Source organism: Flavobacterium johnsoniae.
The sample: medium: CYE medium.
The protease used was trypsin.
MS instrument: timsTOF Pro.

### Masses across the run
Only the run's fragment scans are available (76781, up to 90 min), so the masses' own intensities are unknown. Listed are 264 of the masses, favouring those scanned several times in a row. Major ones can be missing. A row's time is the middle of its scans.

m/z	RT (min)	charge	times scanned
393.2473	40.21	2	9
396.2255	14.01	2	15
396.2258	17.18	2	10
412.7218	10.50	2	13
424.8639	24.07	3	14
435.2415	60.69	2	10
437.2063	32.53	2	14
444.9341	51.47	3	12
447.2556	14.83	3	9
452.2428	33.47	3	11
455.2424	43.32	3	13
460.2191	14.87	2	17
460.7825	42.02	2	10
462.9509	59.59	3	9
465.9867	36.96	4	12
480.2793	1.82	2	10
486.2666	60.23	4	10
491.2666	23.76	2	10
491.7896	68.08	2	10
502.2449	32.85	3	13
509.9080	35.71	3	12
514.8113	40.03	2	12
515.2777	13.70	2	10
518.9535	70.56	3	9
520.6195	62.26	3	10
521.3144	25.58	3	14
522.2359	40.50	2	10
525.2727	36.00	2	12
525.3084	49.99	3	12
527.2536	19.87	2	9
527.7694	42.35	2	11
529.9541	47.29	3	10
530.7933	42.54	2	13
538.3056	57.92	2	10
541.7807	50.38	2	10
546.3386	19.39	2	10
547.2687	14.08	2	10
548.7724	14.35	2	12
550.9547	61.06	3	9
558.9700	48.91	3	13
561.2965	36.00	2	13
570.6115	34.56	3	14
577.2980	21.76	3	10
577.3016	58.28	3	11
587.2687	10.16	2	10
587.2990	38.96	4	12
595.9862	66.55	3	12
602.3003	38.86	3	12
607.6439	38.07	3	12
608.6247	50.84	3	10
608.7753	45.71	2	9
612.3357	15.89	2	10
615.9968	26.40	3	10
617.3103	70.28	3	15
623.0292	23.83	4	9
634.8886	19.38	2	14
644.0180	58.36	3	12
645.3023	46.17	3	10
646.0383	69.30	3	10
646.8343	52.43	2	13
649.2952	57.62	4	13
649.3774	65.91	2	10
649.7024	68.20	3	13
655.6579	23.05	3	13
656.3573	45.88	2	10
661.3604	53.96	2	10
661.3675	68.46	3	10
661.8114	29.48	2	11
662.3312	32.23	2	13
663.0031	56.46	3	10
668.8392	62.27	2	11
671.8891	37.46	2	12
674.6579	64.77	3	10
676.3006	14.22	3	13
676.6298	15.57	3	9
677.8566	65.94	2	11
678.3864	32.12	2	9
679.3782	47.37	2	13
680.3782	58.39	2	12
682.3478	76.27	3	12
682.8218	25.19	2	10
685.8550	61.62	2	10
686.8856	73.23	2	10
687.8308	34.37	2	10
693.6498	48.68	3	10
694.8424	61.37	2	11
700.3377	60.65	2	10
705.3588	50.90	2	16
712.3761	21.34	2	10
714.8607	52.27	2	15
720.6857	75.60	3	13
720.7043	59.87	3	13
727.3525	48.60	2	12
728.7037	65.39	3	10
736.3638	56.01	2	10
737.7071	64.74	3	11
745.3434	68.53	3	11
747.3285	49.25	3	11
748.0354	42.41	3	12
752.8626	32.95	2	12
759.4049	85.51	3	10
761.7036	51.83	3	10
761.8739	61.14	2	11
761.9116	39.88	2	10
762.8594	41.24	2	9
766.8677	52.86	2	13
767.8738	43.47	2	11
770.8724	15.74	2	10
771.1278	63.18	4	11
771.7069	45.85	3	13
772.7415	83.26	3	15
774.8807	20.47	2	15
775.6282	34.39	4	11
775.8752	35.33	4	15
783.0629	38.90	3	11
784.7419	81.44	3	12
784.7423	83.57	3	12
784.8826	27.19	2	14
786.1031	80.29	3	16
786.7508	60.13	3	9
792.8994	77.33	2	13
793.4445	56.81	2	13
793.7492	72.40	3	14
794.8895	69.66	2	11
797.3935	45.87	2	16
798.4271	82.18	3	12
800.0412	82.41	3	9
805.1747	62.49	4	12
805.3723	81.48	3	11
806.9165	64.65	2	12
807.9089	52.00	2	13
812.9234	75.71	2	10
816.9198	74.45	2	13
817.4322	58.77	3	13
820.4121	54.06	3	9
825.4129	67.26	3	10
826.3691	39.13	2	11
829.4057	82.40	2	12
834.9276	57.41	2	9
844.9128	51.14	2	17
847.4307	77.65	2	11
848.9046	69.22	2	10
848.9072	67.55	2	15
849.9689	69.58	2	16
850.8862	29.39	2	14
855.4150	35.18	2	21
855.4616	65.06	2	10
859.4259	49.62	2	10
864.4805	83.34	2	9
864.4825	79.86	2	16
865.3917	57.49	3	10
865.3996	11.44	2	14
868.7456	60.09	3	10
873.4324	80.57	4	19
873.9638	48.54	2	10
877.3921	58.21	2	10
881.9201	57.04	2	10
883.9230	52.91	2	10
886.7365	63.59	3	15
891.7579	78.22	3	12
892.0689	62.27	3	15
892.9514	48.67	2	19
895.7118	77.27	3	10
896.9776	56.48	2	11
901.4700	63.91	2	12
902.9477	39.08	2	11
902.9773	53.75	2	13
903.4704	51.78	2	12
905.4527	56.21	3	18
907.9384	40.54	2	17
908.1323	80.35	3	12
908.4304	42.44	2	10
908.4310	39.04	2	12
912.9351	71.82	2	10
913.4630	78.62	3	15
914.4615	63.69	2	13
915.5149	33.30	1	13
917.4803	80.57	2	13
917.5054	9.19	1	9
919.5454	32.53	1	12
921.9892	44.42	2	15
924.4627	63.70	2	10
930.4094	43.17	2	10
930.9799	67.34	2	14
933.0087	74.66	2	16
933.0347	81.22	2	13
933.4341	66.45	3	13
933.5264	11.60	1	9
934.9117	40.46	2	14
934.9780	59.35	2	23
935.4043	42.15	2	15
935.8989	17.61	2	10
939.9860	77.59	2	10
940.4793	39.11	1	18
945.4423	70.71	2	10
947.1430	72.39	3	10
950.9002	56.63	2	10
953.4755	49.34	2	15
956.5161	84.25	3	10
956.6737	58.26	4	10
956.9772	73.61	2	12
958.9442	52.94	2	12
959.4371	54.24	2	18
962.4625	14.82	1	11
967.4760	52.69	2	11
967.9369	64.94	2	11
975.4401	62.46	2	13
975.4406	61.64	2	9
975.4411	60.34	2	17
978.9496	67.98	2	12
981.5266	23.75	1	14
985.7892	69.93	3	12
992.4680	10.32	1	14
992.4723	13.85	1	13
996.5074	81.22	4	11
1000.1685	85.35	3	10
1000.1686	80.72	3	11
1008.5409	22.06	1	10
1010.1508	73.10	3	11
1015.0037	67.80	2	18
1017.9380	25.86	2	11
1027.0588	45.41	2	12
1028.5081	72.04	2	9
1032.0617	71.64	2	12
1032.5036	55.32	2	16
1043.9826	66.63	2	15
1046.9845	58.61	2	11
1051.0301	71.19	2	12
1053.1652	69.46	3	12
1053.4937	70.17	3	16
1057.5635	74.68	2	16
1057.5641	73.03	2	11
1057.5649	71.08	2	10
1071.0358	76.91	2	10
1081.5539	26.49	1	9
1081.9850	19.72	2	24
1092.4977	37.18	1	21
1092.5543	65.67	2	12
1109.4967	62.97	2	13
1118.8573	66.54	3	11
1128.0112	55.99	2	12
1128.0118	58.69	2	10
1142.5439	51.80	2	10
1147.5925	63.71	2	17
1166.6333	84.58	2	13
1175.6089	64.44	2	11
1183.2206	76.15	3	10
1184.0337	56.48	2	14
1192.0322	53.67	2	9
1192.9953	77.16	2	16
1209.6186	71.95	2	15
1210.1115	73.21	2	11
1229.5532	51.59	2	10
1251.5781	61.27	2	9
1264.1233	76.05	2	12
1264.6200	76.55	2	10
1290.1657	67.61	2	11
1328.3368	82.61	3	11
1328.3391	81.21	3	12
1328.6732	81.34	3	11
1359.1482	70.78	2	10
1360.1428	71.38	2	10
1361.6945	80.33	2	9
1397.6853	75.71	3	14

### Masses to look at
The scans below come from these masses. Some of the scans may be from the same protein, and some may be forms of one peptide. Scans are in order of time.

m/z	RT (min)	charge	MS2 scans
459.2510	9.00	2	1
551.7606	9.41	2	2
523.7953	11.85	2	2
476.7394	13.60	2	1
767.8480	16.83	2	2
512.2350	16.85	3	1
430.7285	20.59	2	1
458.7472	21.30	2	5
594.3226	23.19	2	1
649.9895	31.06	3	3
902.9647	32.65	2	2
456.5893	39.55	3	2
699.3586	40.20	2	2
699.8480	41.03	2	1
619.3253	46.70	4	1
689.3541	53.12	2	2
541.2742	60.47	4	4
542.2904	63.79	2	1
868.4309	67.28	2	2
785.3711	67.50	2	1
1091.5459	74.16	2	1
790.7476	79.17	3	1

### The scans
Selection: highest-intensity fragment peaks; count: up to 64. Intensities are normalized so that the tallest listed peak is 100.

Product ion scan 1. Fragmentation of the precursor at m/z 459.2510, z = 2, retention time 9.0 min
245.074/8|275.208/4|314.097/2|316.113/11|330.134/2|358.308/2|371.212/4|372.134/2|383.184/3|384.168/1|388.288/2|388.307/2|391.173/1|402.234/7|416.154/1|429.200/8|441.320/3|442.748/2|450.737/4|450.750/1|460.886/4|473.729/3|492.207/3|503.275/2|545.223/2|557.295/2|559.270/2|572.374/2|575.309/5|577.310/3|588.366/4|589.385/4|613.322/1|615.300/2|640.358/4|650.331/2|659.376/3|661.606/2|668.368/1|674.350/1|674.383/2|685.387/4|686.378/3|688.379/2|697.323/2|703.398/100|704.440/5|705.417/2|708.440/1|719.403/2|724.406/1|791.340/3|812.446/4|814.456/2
Putative IDs: {"DVDVALASK": "high, 98%"}
Source protein: Rhodanese-related sulfurtransferase (SAMN05444388_102179, A0A1M5IN87)
Peaks accounted for: 330.134: b3, 429.200: b4, 450.737: precursor-NH3++, 588.366: y6, 613.322: b6, 685.387: y7-H2O, 686.378: y7-NH3, 703.398: y7

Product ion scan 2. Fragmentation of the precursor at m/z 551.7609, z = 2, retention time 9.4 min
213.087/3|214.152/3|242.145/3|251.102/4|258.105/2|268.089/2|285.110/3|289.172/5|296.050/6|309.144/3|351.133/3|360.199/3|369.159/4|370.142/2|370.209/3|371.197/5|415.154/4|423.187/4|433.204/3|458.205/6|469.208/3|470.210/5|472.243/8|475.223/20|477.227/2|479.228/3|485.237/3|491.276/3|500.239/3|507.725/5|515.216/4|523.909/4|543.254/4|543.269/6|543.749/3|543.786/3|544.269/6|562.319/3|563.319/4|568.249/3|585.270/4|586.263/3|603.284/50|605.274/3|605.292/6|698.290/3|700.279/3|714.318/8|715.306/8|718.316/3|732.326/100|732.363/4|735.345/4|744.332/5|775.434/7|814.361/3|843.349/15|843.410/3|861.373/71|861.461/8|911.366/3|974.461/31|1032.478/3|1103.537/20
Putative IDs: {"AGIEEQDANR": "high, 99%"}
Source protein: Multifunctional fusion protein (fabZ, A5FFU1)
Peaks accounted for: 214.152: a3, 360.199: y3, 371.197: b4, 458.205: y4-NH3, 472.243: a5, 475.223: y4, 500.239: b5, 507.725: y9-NH3++, 543.254: precursor-NH3++, 585.270: y5-H2O, 586.263: y5-NH3, 603.284: y5, 714.318: y6-H2O, 715.306: y6-NH3, 732.326: y6, 814.361: b8, 843.349: y7-H2O, 861.373: y7, 911.366: b9-NH3, 974.461: y8

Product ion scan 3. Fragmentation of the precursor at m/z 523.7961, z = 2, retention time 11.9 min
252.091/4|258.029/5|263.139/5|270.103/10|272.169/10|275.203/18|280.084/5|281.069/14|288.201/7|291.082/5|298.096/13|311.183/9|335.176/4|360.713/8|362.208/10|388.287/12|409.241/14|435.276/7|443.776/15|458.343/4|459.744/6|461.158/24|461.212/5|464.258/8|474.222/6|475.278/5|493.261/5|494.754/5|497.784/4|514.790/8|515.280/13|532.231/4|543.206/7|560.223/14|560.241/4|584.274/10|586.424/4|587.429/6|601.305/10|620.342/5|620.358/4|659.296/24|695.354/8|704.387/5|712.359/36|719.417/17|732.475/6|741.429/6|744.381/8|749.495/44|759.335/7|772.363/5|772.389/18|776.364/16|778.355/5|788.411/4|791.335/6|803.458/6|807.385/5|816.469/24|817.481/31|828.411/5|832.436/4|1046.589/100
Putative IDs: {"C[Carbamidomethyl]HYVVLKK": "high, 99%"}
Source protein: Oxygen tolerance (SAMN05444388_10993, A0A1M5S1N8)
Peaks accounted for: 270.103: a2, 275.203: y2, 280.084: b2-H2O, 298.096: b2, 362.208: internal YVV, 388.287: y3, 443.776: y7++, 461.158: b3, 514.790: precursor-H2O++, 515.280: precursor-NH3++, 532.231: a4, 560.223: b4, 586.424: y5, 659.296: b5, 732.475: y6-NH3, 744.381: a6, 749.495: y6, 772.389: b6

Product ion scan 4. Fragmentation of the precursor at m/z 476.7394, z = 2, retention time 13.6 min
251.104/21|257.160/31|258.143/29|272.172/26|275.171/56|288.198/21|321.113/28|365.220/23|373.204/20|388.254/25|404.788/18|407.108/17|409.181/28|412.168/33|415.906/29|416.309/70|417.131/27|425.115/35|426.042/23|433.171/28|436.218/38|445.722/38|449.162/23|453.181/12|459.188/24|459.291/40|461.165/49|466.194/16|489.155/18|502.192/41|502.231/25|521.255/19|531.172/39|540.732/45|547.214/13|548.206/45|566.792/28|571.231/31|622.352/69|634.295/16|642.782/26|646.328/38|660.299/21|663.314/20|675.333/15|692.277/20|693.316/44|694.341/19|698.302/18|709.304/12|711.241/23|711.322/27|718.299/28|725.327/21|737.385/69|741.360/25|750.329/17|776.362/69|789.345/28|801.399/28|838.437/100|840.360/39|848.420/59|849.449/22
Putative IDs: {"NTDYAIQK": "high, 99%"}
Source protein: L-aspartate oxidase (SAMN05444388_11231, A0A1M5TTA7)
Peaks accounted for: 257.160: y2-H2O, 258.143: y2-NH3, 275.171: y2, 388.254: y3, 459.291: y4, 547.214: b5-H2O, 548.206: b5-NH3, 622.352: y5, 660.299: b6-H2O, 737.385: y6, 789.345: b7-NH3, 838.437: y7

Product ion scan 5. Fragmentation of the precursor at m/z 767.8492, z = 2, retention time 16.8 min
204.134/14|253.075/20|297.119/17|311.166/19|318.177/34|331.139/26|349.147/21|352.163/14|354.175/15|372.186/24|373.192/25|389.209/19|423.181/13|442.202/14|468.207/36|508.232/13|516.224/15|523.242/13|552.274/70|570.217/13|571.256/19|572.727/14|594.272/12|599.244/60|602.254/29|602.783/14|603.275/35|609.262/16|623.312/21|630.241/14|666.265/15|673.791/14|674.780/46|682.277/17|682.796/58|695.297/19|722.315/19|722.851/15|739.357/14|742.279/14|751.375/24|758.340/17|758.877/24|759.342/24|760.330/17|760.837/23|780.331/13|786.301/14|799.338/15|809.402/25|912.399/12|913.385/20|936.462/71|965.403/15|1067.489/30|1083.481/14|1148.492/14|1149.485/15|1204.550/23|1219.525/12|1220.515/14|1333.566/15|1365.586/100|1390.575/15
Putative IDs: {"GIC[Carbamidomethyl]HMQANAYANGK": "high, 99%"}
Source protein: Multifunctional fusion protein (fabZ, A5FFU1)
Peaks accounted for: 204.134: y2, 318.177: y3, 331.139: b3, 349.147: internal NAY, 372.186: y4-NH3, 389.209: y4, 468.207: b4, 552.274: y5, 594.272: y11-NH3++, 599.244: b5, 602.783: y11++, 609.262: b11++, 623.312: y6, 682.796: y12++, 759.342: precursor-NH3++, 780.331: b7-H2O, 912.399: b8, 936.462: y9, 965.403: b9-H2O, 1067.489: y10, 1204.550: y11

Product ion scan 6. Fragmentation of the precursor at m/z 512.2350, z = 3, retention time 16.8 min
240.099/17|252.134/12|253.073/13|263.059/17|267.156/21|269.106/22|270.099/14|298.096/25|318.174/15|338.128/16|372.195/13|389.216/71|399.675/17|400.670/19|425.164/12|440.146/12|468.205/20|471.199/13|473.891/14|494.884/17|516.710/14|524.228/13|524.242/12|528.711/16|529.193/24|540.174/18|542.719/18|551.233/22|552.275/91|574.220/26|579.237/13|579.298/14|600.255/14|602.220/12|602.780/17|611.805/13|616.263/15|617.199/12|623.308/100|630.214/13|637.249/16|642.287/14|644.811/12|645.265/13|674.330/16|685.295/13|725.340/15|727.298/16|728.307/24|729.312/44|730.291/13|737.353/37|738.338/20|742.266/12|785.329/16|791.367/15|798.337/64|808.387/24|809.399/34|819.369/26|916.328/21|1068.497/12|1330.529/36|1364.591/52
Same neutral mass as scan 5, in a different charge state and at about the same time. Shared peaks include scan 5's b4, y3, y4, y5, y6 and y11++.
Putative IDs: {"GIC[Carbamidomethyl]HMQANAYANGK": "high, 99%"}
Source protein: Multifunctional fusion protein (fabZ, A5FFU1)
Peaks accounted for: 318.174: y3, 372.195: y4-NH3, 389.216: y4, 399.675: b7++, 468.205: b4, 552.275: y5, 600.255: b11-H2O++, 602.780: y11++, 623.308: y6, 727.298: b6, 737.353: y7, 791.367: y8-NH3, 798.337: b7, 808.387: y8, 1364.591: y12

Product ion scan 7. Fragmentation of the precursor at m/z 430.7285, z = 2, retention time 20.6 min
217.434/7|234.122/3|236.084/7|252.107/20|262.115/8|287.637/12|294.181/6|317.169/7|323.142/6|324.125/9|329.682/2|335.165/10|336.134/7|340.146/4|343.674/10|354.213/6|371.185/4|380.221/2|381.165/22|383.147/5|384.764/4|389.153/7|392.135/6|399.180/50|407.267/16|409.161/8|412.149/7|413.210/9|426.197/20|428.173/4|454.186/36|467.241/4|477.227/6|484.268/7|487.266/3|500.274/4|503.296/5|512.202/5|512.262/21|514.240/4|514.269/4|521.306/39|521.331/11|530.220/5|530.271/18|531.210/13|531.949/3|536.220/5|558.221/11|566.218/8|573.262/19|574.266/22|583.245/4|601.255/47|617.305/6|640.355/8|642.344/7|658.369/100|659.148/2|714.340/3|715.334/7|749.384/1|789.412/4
Putative IDs: {"AMHNFLK": "high, 99%"}
Source protein: Oxygen tolerance (SAMN05444388_10993, A0A1M5S1N8)
Peaks accounted for: 329.682: y5++, 340.146: b3, 383.147: internal MHN, 399.180: internal HNF, 407.267: y3, 454.186: b4, 503.296: y4-H2O, 512.262: internal HNFL, 521.306: y4, 530.220: internal MHNF, 573.262: a5, 583.245: b5-H2O, 601.255: b5, 658.369: y5, 714.340: b6, 789.412: y6

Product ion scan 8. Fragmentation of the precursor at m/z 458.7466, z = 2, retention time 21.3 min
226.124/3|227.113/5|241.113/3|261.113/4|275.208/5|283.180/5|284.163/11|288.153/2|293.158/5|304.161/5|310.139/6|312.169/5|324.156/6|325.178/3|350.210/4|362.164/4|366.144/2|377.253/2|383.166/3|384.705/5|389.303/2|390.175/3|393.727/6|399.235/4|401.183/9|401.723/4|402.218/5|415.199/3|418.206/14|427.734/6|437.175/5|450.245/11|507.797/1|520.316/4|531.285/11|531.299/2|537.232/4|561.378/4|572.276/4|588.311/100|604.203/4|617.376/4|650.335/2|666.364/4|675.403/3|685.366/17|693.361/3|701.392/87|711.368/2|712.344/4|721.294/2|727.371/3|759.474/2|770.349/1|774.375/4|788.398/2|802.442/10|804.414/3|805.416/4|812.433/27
Putative IDs: {"NTLGLNER": "high, 99%"}
Source protein: Oxygen tolerance (SAMN05444388_10993, A0A1M5S1N8)
Peaks accounted for: 304.161: y2, 401.183: y3-NH3, 401.723: y7++, 418.206: y3, 531.285: y4, 588.311: y5, 701.392: y6, 802.442: y7

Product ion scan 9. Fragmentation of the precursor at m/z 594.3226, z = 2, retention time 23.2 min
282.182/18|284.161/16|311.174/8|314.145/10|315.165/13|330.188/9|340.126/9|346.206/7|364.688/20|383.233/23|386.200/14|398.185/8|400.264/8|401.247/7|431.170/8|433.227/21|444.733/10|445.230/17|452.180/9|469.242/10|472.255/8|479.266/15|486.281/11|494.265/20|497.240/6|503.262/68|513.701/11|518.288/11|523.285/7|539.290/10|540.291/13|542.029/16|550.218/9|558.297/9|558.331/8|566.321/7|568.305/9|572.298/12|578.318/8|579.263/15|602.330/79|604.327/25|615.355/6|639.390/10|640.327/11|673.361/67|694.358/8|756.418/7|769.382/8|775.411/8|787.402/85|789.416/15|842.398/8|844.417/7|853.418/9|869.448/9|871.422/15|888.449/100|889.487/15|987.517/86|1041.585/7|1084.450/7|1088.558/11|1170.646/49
Putative IDs: {"VTVTNAVAQER": "high, 99%"}
Source protein: Oxygen tolerance (SAMN05444388_10993, A0A1M5S1N8)
Peaks accounted for: 282.182: b3-H2O, 315.165: internal VTN, 383.233: b4-H2O, 386.200: internal VTNA, 401.247: b4, 444.733: y8++, 494.265: y9++, 503.262: y4, 568.305: b6-H2O, 602.330: y5, 673.361: y6, 756.418: b8, 769.382: y7-H2O, 787.402: y7, 871.422: y8-NH3, 888.449: y8, 987.517: y9, 1088.558: y10

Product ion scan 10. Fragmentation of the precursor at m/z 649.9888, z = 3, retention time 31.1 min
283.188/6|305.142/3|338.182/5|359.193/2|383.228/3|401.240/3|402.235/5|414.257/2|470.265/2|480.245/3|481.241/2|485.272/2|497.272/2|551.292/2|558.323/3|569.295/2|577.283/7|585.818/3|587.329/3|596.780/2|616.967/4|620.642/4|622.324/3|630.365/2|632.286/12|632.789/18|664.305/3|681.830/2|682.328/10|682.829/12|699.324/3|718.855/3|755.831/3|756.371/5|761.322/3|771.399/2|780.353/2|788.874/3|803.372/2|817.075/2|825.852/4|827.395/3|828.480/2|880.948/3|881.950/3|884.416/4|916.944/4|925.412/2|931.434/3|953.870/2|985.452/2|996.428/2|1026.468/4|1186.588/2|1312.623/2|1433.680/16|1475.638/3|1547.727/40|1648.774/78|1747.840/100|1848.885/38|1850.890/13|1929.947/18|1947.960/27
Relative to scan 9, this peptide measures about 760.31 Da heavier. Shared peaks include that scan's b4. Shifted by that mass: scan 9's y6 to 1433.680 (y12 here), y7 to 1547.727 (y13 here), y8 to 1648.774 (y14 here), y9 to 1747.840 (y15 here), y10 to 1848.885 (y16 here).
Putative IDs: {"VTVTNAVAQERDPNDYR": "high, 99%"}
Source protein: Oxygen tolerance (SAMN05444388_10993, A0A1M5S1N8)
Peaks accounted for: 338.182: y2, 383.228: b4-H2O, 401.240: b4, 497.272: b5-H2O, 569.295: b6-NH3, 596.780: y9++, 616.967: y16+++, 632.286: y10++, 632.789: y10++ 13C, 664.305: y5, 681.830: y11++, 761.322: y6-H2O, 1433.680: y12, 1547.727: y13, 1648.774: y14, 1747.840: y15, 1848.885: y16, 1947.960: precursor

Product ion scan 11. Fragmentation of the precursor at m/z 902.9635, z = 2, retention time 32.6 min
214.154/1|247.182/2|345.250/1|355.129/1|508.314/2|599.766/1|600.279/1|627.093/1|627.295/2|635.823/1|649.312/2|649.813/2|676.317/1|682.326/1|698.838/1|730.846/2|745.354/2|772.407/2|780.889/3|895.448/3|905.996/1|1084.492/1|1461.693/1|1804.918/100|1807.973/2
Putative IDs: {"AGIEEQDANRNVYVVK": "fairly high, 90%"}
Source protein: Multifunctional fusion protein (fabZ, A5FFU1)
Peaks accounted for: 214.154: a3, 345.250: y3, 508.314: y4, 599.766: b11++, 649.312: b12++, 649.813: b12++ 13C, 730.846: b13++, 1084.492: b10, 1804.918: precursor

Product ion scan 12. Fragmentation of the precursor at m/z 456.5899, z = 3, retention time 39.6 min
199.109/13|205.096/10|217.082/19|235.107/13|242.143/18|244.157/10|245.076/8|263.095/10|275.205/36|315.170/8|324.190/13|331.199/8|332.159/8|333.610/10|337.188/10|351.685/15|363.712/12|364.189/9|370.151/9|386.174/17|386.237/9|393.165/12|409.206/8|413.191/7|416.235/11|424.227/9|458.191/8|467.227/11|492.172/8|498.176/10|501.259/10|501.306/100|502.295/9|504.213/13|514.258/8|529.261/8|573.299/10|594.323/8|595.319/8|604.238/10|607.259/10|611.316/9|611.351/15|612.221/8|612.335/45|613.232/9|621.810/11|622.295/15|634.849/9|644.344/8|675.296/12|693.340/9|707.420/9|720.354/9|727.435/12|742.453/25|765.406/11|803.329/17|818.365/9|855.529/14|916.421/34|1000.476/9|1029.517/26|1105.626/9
Putative IDs: {"VYSYILQPEKK": "high, 99%"}
Source protein: Oxygen tolerance (SAMN05444388_10993, A0A1M5S1N8)
Peaks accounted for: 275.205: y2, 332.159: b3-H2O, 364.189: internal SYI, 386.237: y3-H2O, 501.306: y4, 611.351: y5-H2O, 612.335: y5-NH3, 634.849: y10++, 742.453: y6, 855.529: y7, 1105.626: y9

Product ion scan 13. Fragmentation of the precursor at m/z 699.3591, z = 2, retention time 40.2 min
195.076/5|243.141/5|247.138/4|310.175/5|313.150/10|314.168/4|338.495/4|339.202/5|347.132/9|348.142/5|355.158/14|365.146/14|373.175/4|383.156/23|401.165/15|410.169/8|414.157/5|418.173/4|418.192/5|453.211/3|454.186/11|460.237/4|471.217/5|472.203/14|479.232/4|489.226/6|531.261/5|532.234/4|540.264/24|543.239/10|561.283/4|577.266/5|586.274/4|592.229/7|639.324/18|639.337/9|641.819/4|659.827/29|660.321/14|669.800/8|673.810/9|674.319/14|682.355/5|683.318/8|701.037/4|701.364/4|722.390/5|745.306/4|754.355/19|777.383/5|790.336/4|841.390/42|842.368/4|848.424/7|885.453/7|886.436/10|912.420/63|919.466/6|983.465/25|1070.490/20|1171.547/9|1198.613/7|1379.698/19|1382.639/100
Putative IDs: {"QAAIEYNGQIYK": "fairly high, 90%"}
Source protein: Oxygen tolerance (SAMN05444388_10993, A0A1M5S1N8)
Peaks accounted for: 243.141: a3, 310.175: y2, 722.390: y6, 885.453: y7, 1198.613: y10

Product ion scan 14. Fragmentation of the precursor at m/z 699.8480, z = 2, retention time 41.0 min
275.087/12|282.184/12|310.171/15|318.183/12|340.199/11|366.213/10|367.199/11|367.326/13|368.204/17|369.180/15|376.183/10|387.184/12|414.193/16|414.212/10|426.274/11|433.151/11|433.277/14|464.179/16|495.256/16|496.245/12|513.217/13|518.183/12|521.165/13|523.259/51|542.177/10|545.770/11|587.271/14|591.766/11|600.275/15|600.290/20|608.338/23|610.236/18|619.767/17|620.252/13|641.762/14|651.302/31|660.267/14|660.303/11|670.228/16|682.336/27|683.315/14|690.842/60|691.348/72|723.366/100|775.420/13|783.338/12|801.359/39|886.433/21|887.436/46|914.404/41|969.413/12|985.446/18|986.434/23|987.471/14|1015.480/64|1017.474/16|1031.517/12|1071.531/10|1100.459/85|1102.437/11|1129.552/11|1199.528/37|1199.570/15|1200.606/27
Relative to scan 13, the neutral mass is about 0.98 Da heavier. Shared peaks include that scan's y2. Moved by the same mass: scan 13's y6 to 723.366, y7 to 886.433.
Putative IDs: {"QAAIEYN[Deamidated]GQIYK": "high, 98%"}
Source protein: Oxygen tolerance (SAMN05444388_10993, A0A1M5S1N8)
Peaks accounted for: 310.171: y2, 366.213: b4-H2O, 367.199: b4-NH3, 464.179: internal YN[Deamidated]GQ, 495.256: b5-H2O, 496.245: b5-NH3, 600.290: y10++, 608.338: y5, 690.842: precursor-H2O++, 691.348: precursor-NH3++, 723.366: y6, 886.433: y7, 1015.480: y8, 1071.531: b10-H2O

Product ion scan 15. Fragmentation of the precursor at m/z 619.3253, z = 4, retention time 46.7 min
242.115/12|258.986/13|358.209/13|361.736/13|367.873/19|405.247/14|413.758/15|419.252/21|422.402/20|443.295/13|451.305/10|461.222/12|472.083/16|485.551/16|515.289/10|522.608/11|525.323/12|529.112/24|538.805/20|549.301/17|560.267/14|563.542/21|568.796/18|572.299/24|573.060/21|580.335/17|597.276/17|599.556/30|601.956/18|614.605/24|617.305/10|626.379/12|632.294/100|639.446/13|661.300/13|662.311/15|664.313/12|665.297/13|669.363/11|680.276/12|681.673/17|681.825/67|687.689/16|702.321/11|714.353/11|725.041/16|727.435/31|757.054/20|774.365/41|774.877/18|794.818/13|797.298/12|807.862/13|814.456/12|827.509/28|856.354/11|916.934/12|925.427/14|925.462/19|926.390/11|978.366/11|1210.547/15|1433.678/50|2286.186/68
Relative to scan 10, this peptide measures about 526.33 Da heavier. Shared peaks include scan 10's y5, y10++, y11++ and y12.
Putative IDs: {"TSPIKVTVTNAVAQERDPNDYR": "fairly high, 90%"}
Source protein: Oxygen tolerance (SAMN05444388_10993, A0A1M5S1N8)
Peaks accounted for: 405.247: b8-NH3++, 413.758: b8++, 572.299: y20++++, 632.294: y10++, 664.313: y5, 681.825: y11++, 727.435: b7, 774.365: y13++, 1433.678: y12, 2286.186: y20

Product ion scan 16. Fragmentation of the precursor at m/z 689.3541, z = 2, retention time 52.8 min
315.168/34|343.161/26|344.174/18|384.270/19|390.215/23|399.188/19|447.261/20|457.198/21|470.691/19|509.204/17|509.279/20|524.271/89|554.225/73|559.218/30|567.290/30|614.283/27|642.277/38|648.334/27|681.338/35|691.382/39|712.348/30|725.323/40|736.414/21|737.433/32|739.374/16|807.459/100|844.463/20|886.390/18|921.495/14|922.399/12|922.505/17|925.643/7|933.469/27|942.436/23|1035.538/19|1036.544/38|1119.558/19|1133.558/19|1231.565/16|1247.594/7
Putative IDs: {"GGDLNNAIVYVDK": "fairly high, 90%"}
Source protein: Multifunctional fusion protein (fabZ, A5FFU1)
Peaks accounted for: 343.161: b4, 344.174: y3-NH3, 457.198: b5, 509.279: y9-H2O++, 524.271: y4, 554.225: b6-NH3, 614.283: a7, 642.277: b7, 736.414: y6, 807.459: y7, 921.495: y8, 1035.538: y9, 1231.565: b12

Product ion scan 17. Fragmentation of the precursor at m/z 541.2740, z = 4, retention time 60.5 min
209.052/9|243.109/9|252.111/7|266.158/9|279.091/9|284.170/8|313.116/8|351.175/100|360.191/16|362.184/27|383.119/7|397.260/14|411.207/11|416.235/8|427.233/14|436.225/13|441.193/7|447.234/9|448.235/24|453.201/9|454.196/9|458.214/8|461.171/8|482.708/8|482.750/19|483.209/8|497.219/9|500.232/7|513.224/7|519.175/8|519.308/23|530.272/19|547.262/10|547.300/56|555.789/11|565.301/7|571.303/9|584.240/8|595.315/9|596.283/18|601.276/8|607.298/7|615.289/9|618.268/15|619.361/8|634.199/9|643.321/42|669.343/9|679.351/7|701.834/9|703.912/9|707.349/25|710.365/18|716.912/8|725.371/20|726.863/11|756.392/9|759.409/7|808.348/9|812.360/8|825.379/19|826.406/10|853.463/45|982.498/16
Putative IDs: {"NHVPVYDLNQEPLMDIHK": "high, 99%"}
Source protein: Multifunctional fusion protein (fabZ, A5FFU1)
Peaks accounted for: 243.109: internal NQ, 252.111: b2, 284.170: y2, 351.175: b3, 360.191: internal PVY, 397.260: y3, 427.233: y7++, 448.235: b4, 482.750: y8-H2O++, 497.219: internal MDIH, 530.272: b5-NH3, 547.262: y9-NH3++, 547.300: b5, 555.789: y9++, 643.321: y5, 669.343: y11++, 707.349: internal PLMDIH, 710.365: b6, 726.863: y12++, 756.392: y6, 808.348: b7-NH3, 825.379: b7, 853.463: y7, 982.498: y8

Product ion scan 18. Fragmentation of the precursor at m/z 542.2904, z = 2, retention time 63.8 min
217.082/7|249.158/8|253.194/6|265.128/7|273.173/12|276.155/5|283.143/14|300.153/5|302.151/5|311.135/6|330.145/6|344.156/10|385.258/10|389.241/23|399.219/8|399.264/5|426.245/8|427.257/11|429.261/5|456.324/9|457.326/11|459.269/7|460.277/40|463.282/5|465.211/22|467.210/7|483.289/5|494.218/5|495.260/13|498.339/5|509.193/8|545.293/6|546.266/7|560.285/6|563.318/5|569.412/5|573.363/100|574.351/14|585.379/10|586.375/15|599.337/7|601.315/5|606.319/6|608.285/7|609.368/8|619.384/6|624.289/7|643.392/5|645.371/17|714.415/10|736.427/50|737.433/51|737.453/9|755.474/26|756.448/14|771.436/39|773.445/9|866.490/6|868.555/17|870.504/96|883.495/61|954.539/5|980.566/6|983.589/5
Putative IDs: {"EAFYIALEK": "high, 99%"}
Source protein: Oxygen tolerance (SAMN05444388_10993, A0A1M5S1N8)
Peaks accounted for: 276.155: y2, 330.145: b3-H2O, 389.241: y3, 427.257: internal IALE, 460.277: y4, 495.260: internal AFYI, 573.363: y5, 736.427: y6, 883.495: y7, 954.539: y8

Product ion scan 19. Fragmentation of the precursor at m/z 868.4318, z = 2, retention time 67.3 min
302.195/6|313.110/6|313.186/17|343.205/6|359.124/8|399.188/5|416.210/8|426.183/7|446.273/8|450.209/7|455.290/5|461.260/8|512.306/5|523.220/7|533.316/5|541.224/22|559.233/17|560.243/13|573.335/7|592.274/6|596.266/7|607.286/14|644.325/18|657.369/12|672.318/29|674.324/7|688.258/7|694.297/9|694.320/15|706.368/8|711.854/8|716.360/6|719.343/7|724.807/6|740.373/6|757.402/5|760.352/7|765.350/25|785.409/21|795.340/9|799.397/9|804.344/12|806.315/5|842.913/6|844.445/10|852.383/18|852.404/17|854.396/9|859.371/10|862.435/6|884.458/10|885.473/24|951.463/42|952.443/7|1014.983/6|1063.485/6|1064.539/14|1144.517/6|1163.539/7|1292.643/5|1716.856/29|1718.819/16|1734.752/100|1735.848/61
Putative IDs: {"SGEGLDLLVSASGTGNMK": "low, 45%", "SGEGLDLIVSASGTGNMK": "low, 45%"}
Source protein: Oxygen tolerance (SAMN05444388_10993, A0A1M5S1N8)
Fragments explained for the first candidate: 313.110: b4-H2O, 541.224: b6-H2O, 559.233: b6, 607.286: y6, 644.325: a7, 672.318: b7, 694.320: y7, 757.402: a8, 765.350: y8, 785.409: b8, 852.383: y9, 884.458: b9, 951.463: y10, 1064.539: y11, 1292.643: y13, 1735.848: precursor

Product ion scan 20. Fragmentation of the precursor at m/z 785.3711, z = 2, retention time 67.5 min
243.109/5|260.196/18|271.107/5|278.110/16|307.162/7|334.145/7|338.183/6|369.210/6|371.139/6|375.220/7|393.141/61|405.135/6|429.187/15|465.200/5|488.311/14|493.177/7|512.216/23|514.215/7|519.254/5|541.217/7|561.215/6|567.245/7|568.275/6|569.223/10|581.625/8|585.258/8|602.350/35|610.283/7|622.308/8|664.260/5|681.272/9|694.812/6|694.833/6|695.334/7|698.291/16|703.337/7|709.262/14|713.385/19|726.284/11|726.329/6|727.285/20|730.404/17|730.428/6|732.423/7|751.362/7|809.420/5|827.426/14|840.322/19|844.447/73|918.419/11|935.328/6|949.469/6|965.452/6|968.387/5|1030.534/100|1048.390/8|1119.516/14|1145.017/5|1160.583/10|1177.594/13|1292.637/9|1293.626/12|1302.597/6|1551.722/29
Putative IDs: {"YNDFWNQNIDIK": "high, 99%"}
Source protein: Oxygen tolerance (SAMN05444388_10993, A0A1M5S1N8)
Peaks accounted for: 243.109: internal NQ, 260.196: y2, 278.110: b2, 375.220: y3, 393.141: b3, 429.187: internal WNQ, 488.311: y4, 602.350: y5, 694.833: y11-H2O++, 695.334: y11-NH3++, 698.291: a5, 709.262: b5-NH3, 713.385: y6-NH3, 726.284: b5, 730.404: y6, 827.426: y7-NH3, 840.322: b6, 844.447: y7, 968.387: b7, 1030.534: y8, 1160.583: y9-NH3, 1177.594: y9, 1292.637: y10

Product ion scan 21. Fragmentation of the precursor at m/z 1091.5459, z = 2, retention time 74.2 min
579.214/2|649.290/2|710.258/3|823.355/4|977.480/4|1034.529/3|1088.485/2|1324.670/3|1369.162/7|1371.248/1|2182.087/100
Putative IDs: {"DMFGQMIIAEDNKIVTTGAK": "low, 60%"}
Source protein: Oxygen tolerance (SAMN05444388_10993, A0A1M5S1N8), if the peptide is right
Peaks accounted for: 579.214: b5, 710.258: b6, 823.355: b7, 2182.087: precursor

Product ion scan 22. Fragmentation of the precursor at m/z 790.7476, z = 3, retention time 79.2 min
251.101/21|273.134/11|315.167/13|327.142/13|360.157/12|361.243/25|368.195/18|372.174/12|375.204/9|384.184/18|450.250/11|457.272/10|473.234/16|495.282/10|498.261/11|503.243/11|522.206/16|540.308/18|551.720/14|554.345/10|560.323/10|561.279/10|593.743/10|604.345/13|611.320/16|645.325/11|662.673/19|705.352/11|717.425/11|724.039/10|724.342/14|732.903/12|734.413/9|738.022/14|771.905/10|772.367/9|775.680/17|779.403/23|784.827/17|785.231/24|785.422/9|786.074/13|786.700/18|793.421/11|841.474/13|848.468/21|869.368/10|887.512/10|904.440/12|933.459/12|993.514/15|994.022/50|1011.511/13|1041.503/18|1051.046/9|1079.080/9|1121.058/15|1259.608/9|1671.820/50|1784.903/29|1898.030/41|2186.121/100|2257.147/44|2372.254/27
Putative IDs: {"LASNSLLEALVFAHQASENIDK": "fairly high, 90%"}
Source protein: L-aspartate oxidase (SAMN05444388_11231, A0A1M5TTA7)
Peaks accounted for: 315.167: internal NSL, 368.195: b4-H2O, 473.234: b5, 705.352: y6, 771.905: y14++, 904.440: y8, 1041.503: y9, 1259.608: y11, 1671.820: y15, 1784.903: y16, 1898.030: y17, 2186.121: y20, 2257.147: y21

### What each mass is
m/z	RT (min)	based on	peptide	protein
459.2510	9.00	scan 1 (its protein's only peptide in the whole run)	DVDVALASK	Rhodanese-related sulfurtransferase (A0A1M5IN87) (rests on one peptide)
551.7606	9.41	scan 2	AGIEEQDANR	fabZ
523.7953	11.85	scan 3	C[Carbamidomethyl]HYVVLKK	Oxygen tolerance (A0A1M5S1N8)
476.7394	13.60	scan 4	NTDYAIQK	L-aspartate oxidase (A0A1M5TTA7)
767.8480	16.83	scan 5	GIC[Carbamidomethyl]HMQANAYANGK	fabZ
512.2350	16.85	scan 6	GIC[Carbamidomethyl]HMQANAYANGK	fabZ
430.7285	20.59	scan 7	AMHNFLK	Oxygen tolerance (A0A1M5S1N8)
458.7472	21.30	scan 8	NTLGLNER	Oxygen tolerance (A0A1M5S1N8)
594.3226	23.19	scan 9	VTVTNAVAQER	Oxygen tolerance (A0A1M5S1N8)
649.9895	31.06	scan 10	VTVTNAVAQERDPNDYR	Oxygen tolerance (A0A1M5S1N8)
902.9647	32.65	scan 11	AGIEEQDANRNVYVVK	fabZ
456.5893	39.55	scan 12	VYSYILQPEKK	Oxygen tolerance (A0A1M5S1N8)
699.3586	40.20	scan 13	QAAIEYNGQIYK	Oxygen tolerance (A0A1M5S1N8)
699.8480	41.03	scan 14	QAAIEYN[Deamidated]GQIYK	Oxygen tolerance (A0A1M5S1N8)
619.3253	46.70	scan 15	TSPIKVTVTNAVAQERDPNDYR	Oxygen tolerance (A0A1M5S1N8)
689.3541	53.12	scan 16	GGDLNNAIVYVDK	fabZ
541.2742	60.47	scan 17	NHVPVYDLNQEPLMDIHK	fabZ
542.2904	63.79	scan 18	EAFYIALEK	Oxygen tolerance (A0A1M5S1N8)
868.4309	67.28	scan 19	SGEGLDLLVSASGTGNMK (I or L uncertain)	Oxygen tolerance (A0A1M5S1N8)
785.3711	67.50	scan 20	YNDFWNQNIDIK	Oxygen tolerance (A0A1M5S1N8)
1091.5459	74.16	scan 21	DMFGQMIIAEDNKIVTTGAK (uncertain)	Oxygen tolerance (A0A1M5S1N8), if the peptide is right
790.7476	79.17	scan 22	LASNSLLEALVFAHQASENIDK	L-aspartate oxidase (A0A1M5TTA7)

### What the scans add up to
- Scans 2, 5, 6, 11, 16 and 17: 5 peptides of Multifunctional fusion protein (fabZ, A5FFU1). These scans cover residues 120-135, 210-222, 310-327 and 437-450 of its 465 residues.
- Scans 3, 7, 8, 9, 10, 12, 13, 14, 15, 18, 19 and 20: 11 peptides of Oxygen tolerance (SAMN05444388_10993, A0A1M5S1N8). These scans cover residues 28-35, 81-91, 98-131, 183-194, 208-215, 300-317 and 498-513 of its 584 residues. Scan 21 may belong here too.
- Scans 4 and 22: 2 peptides of L-aspartate oxidase (SAMN05444388_11231, A0A1M5TTA7). These scans cover residues 380-401 and 450-457 of its 507 residues.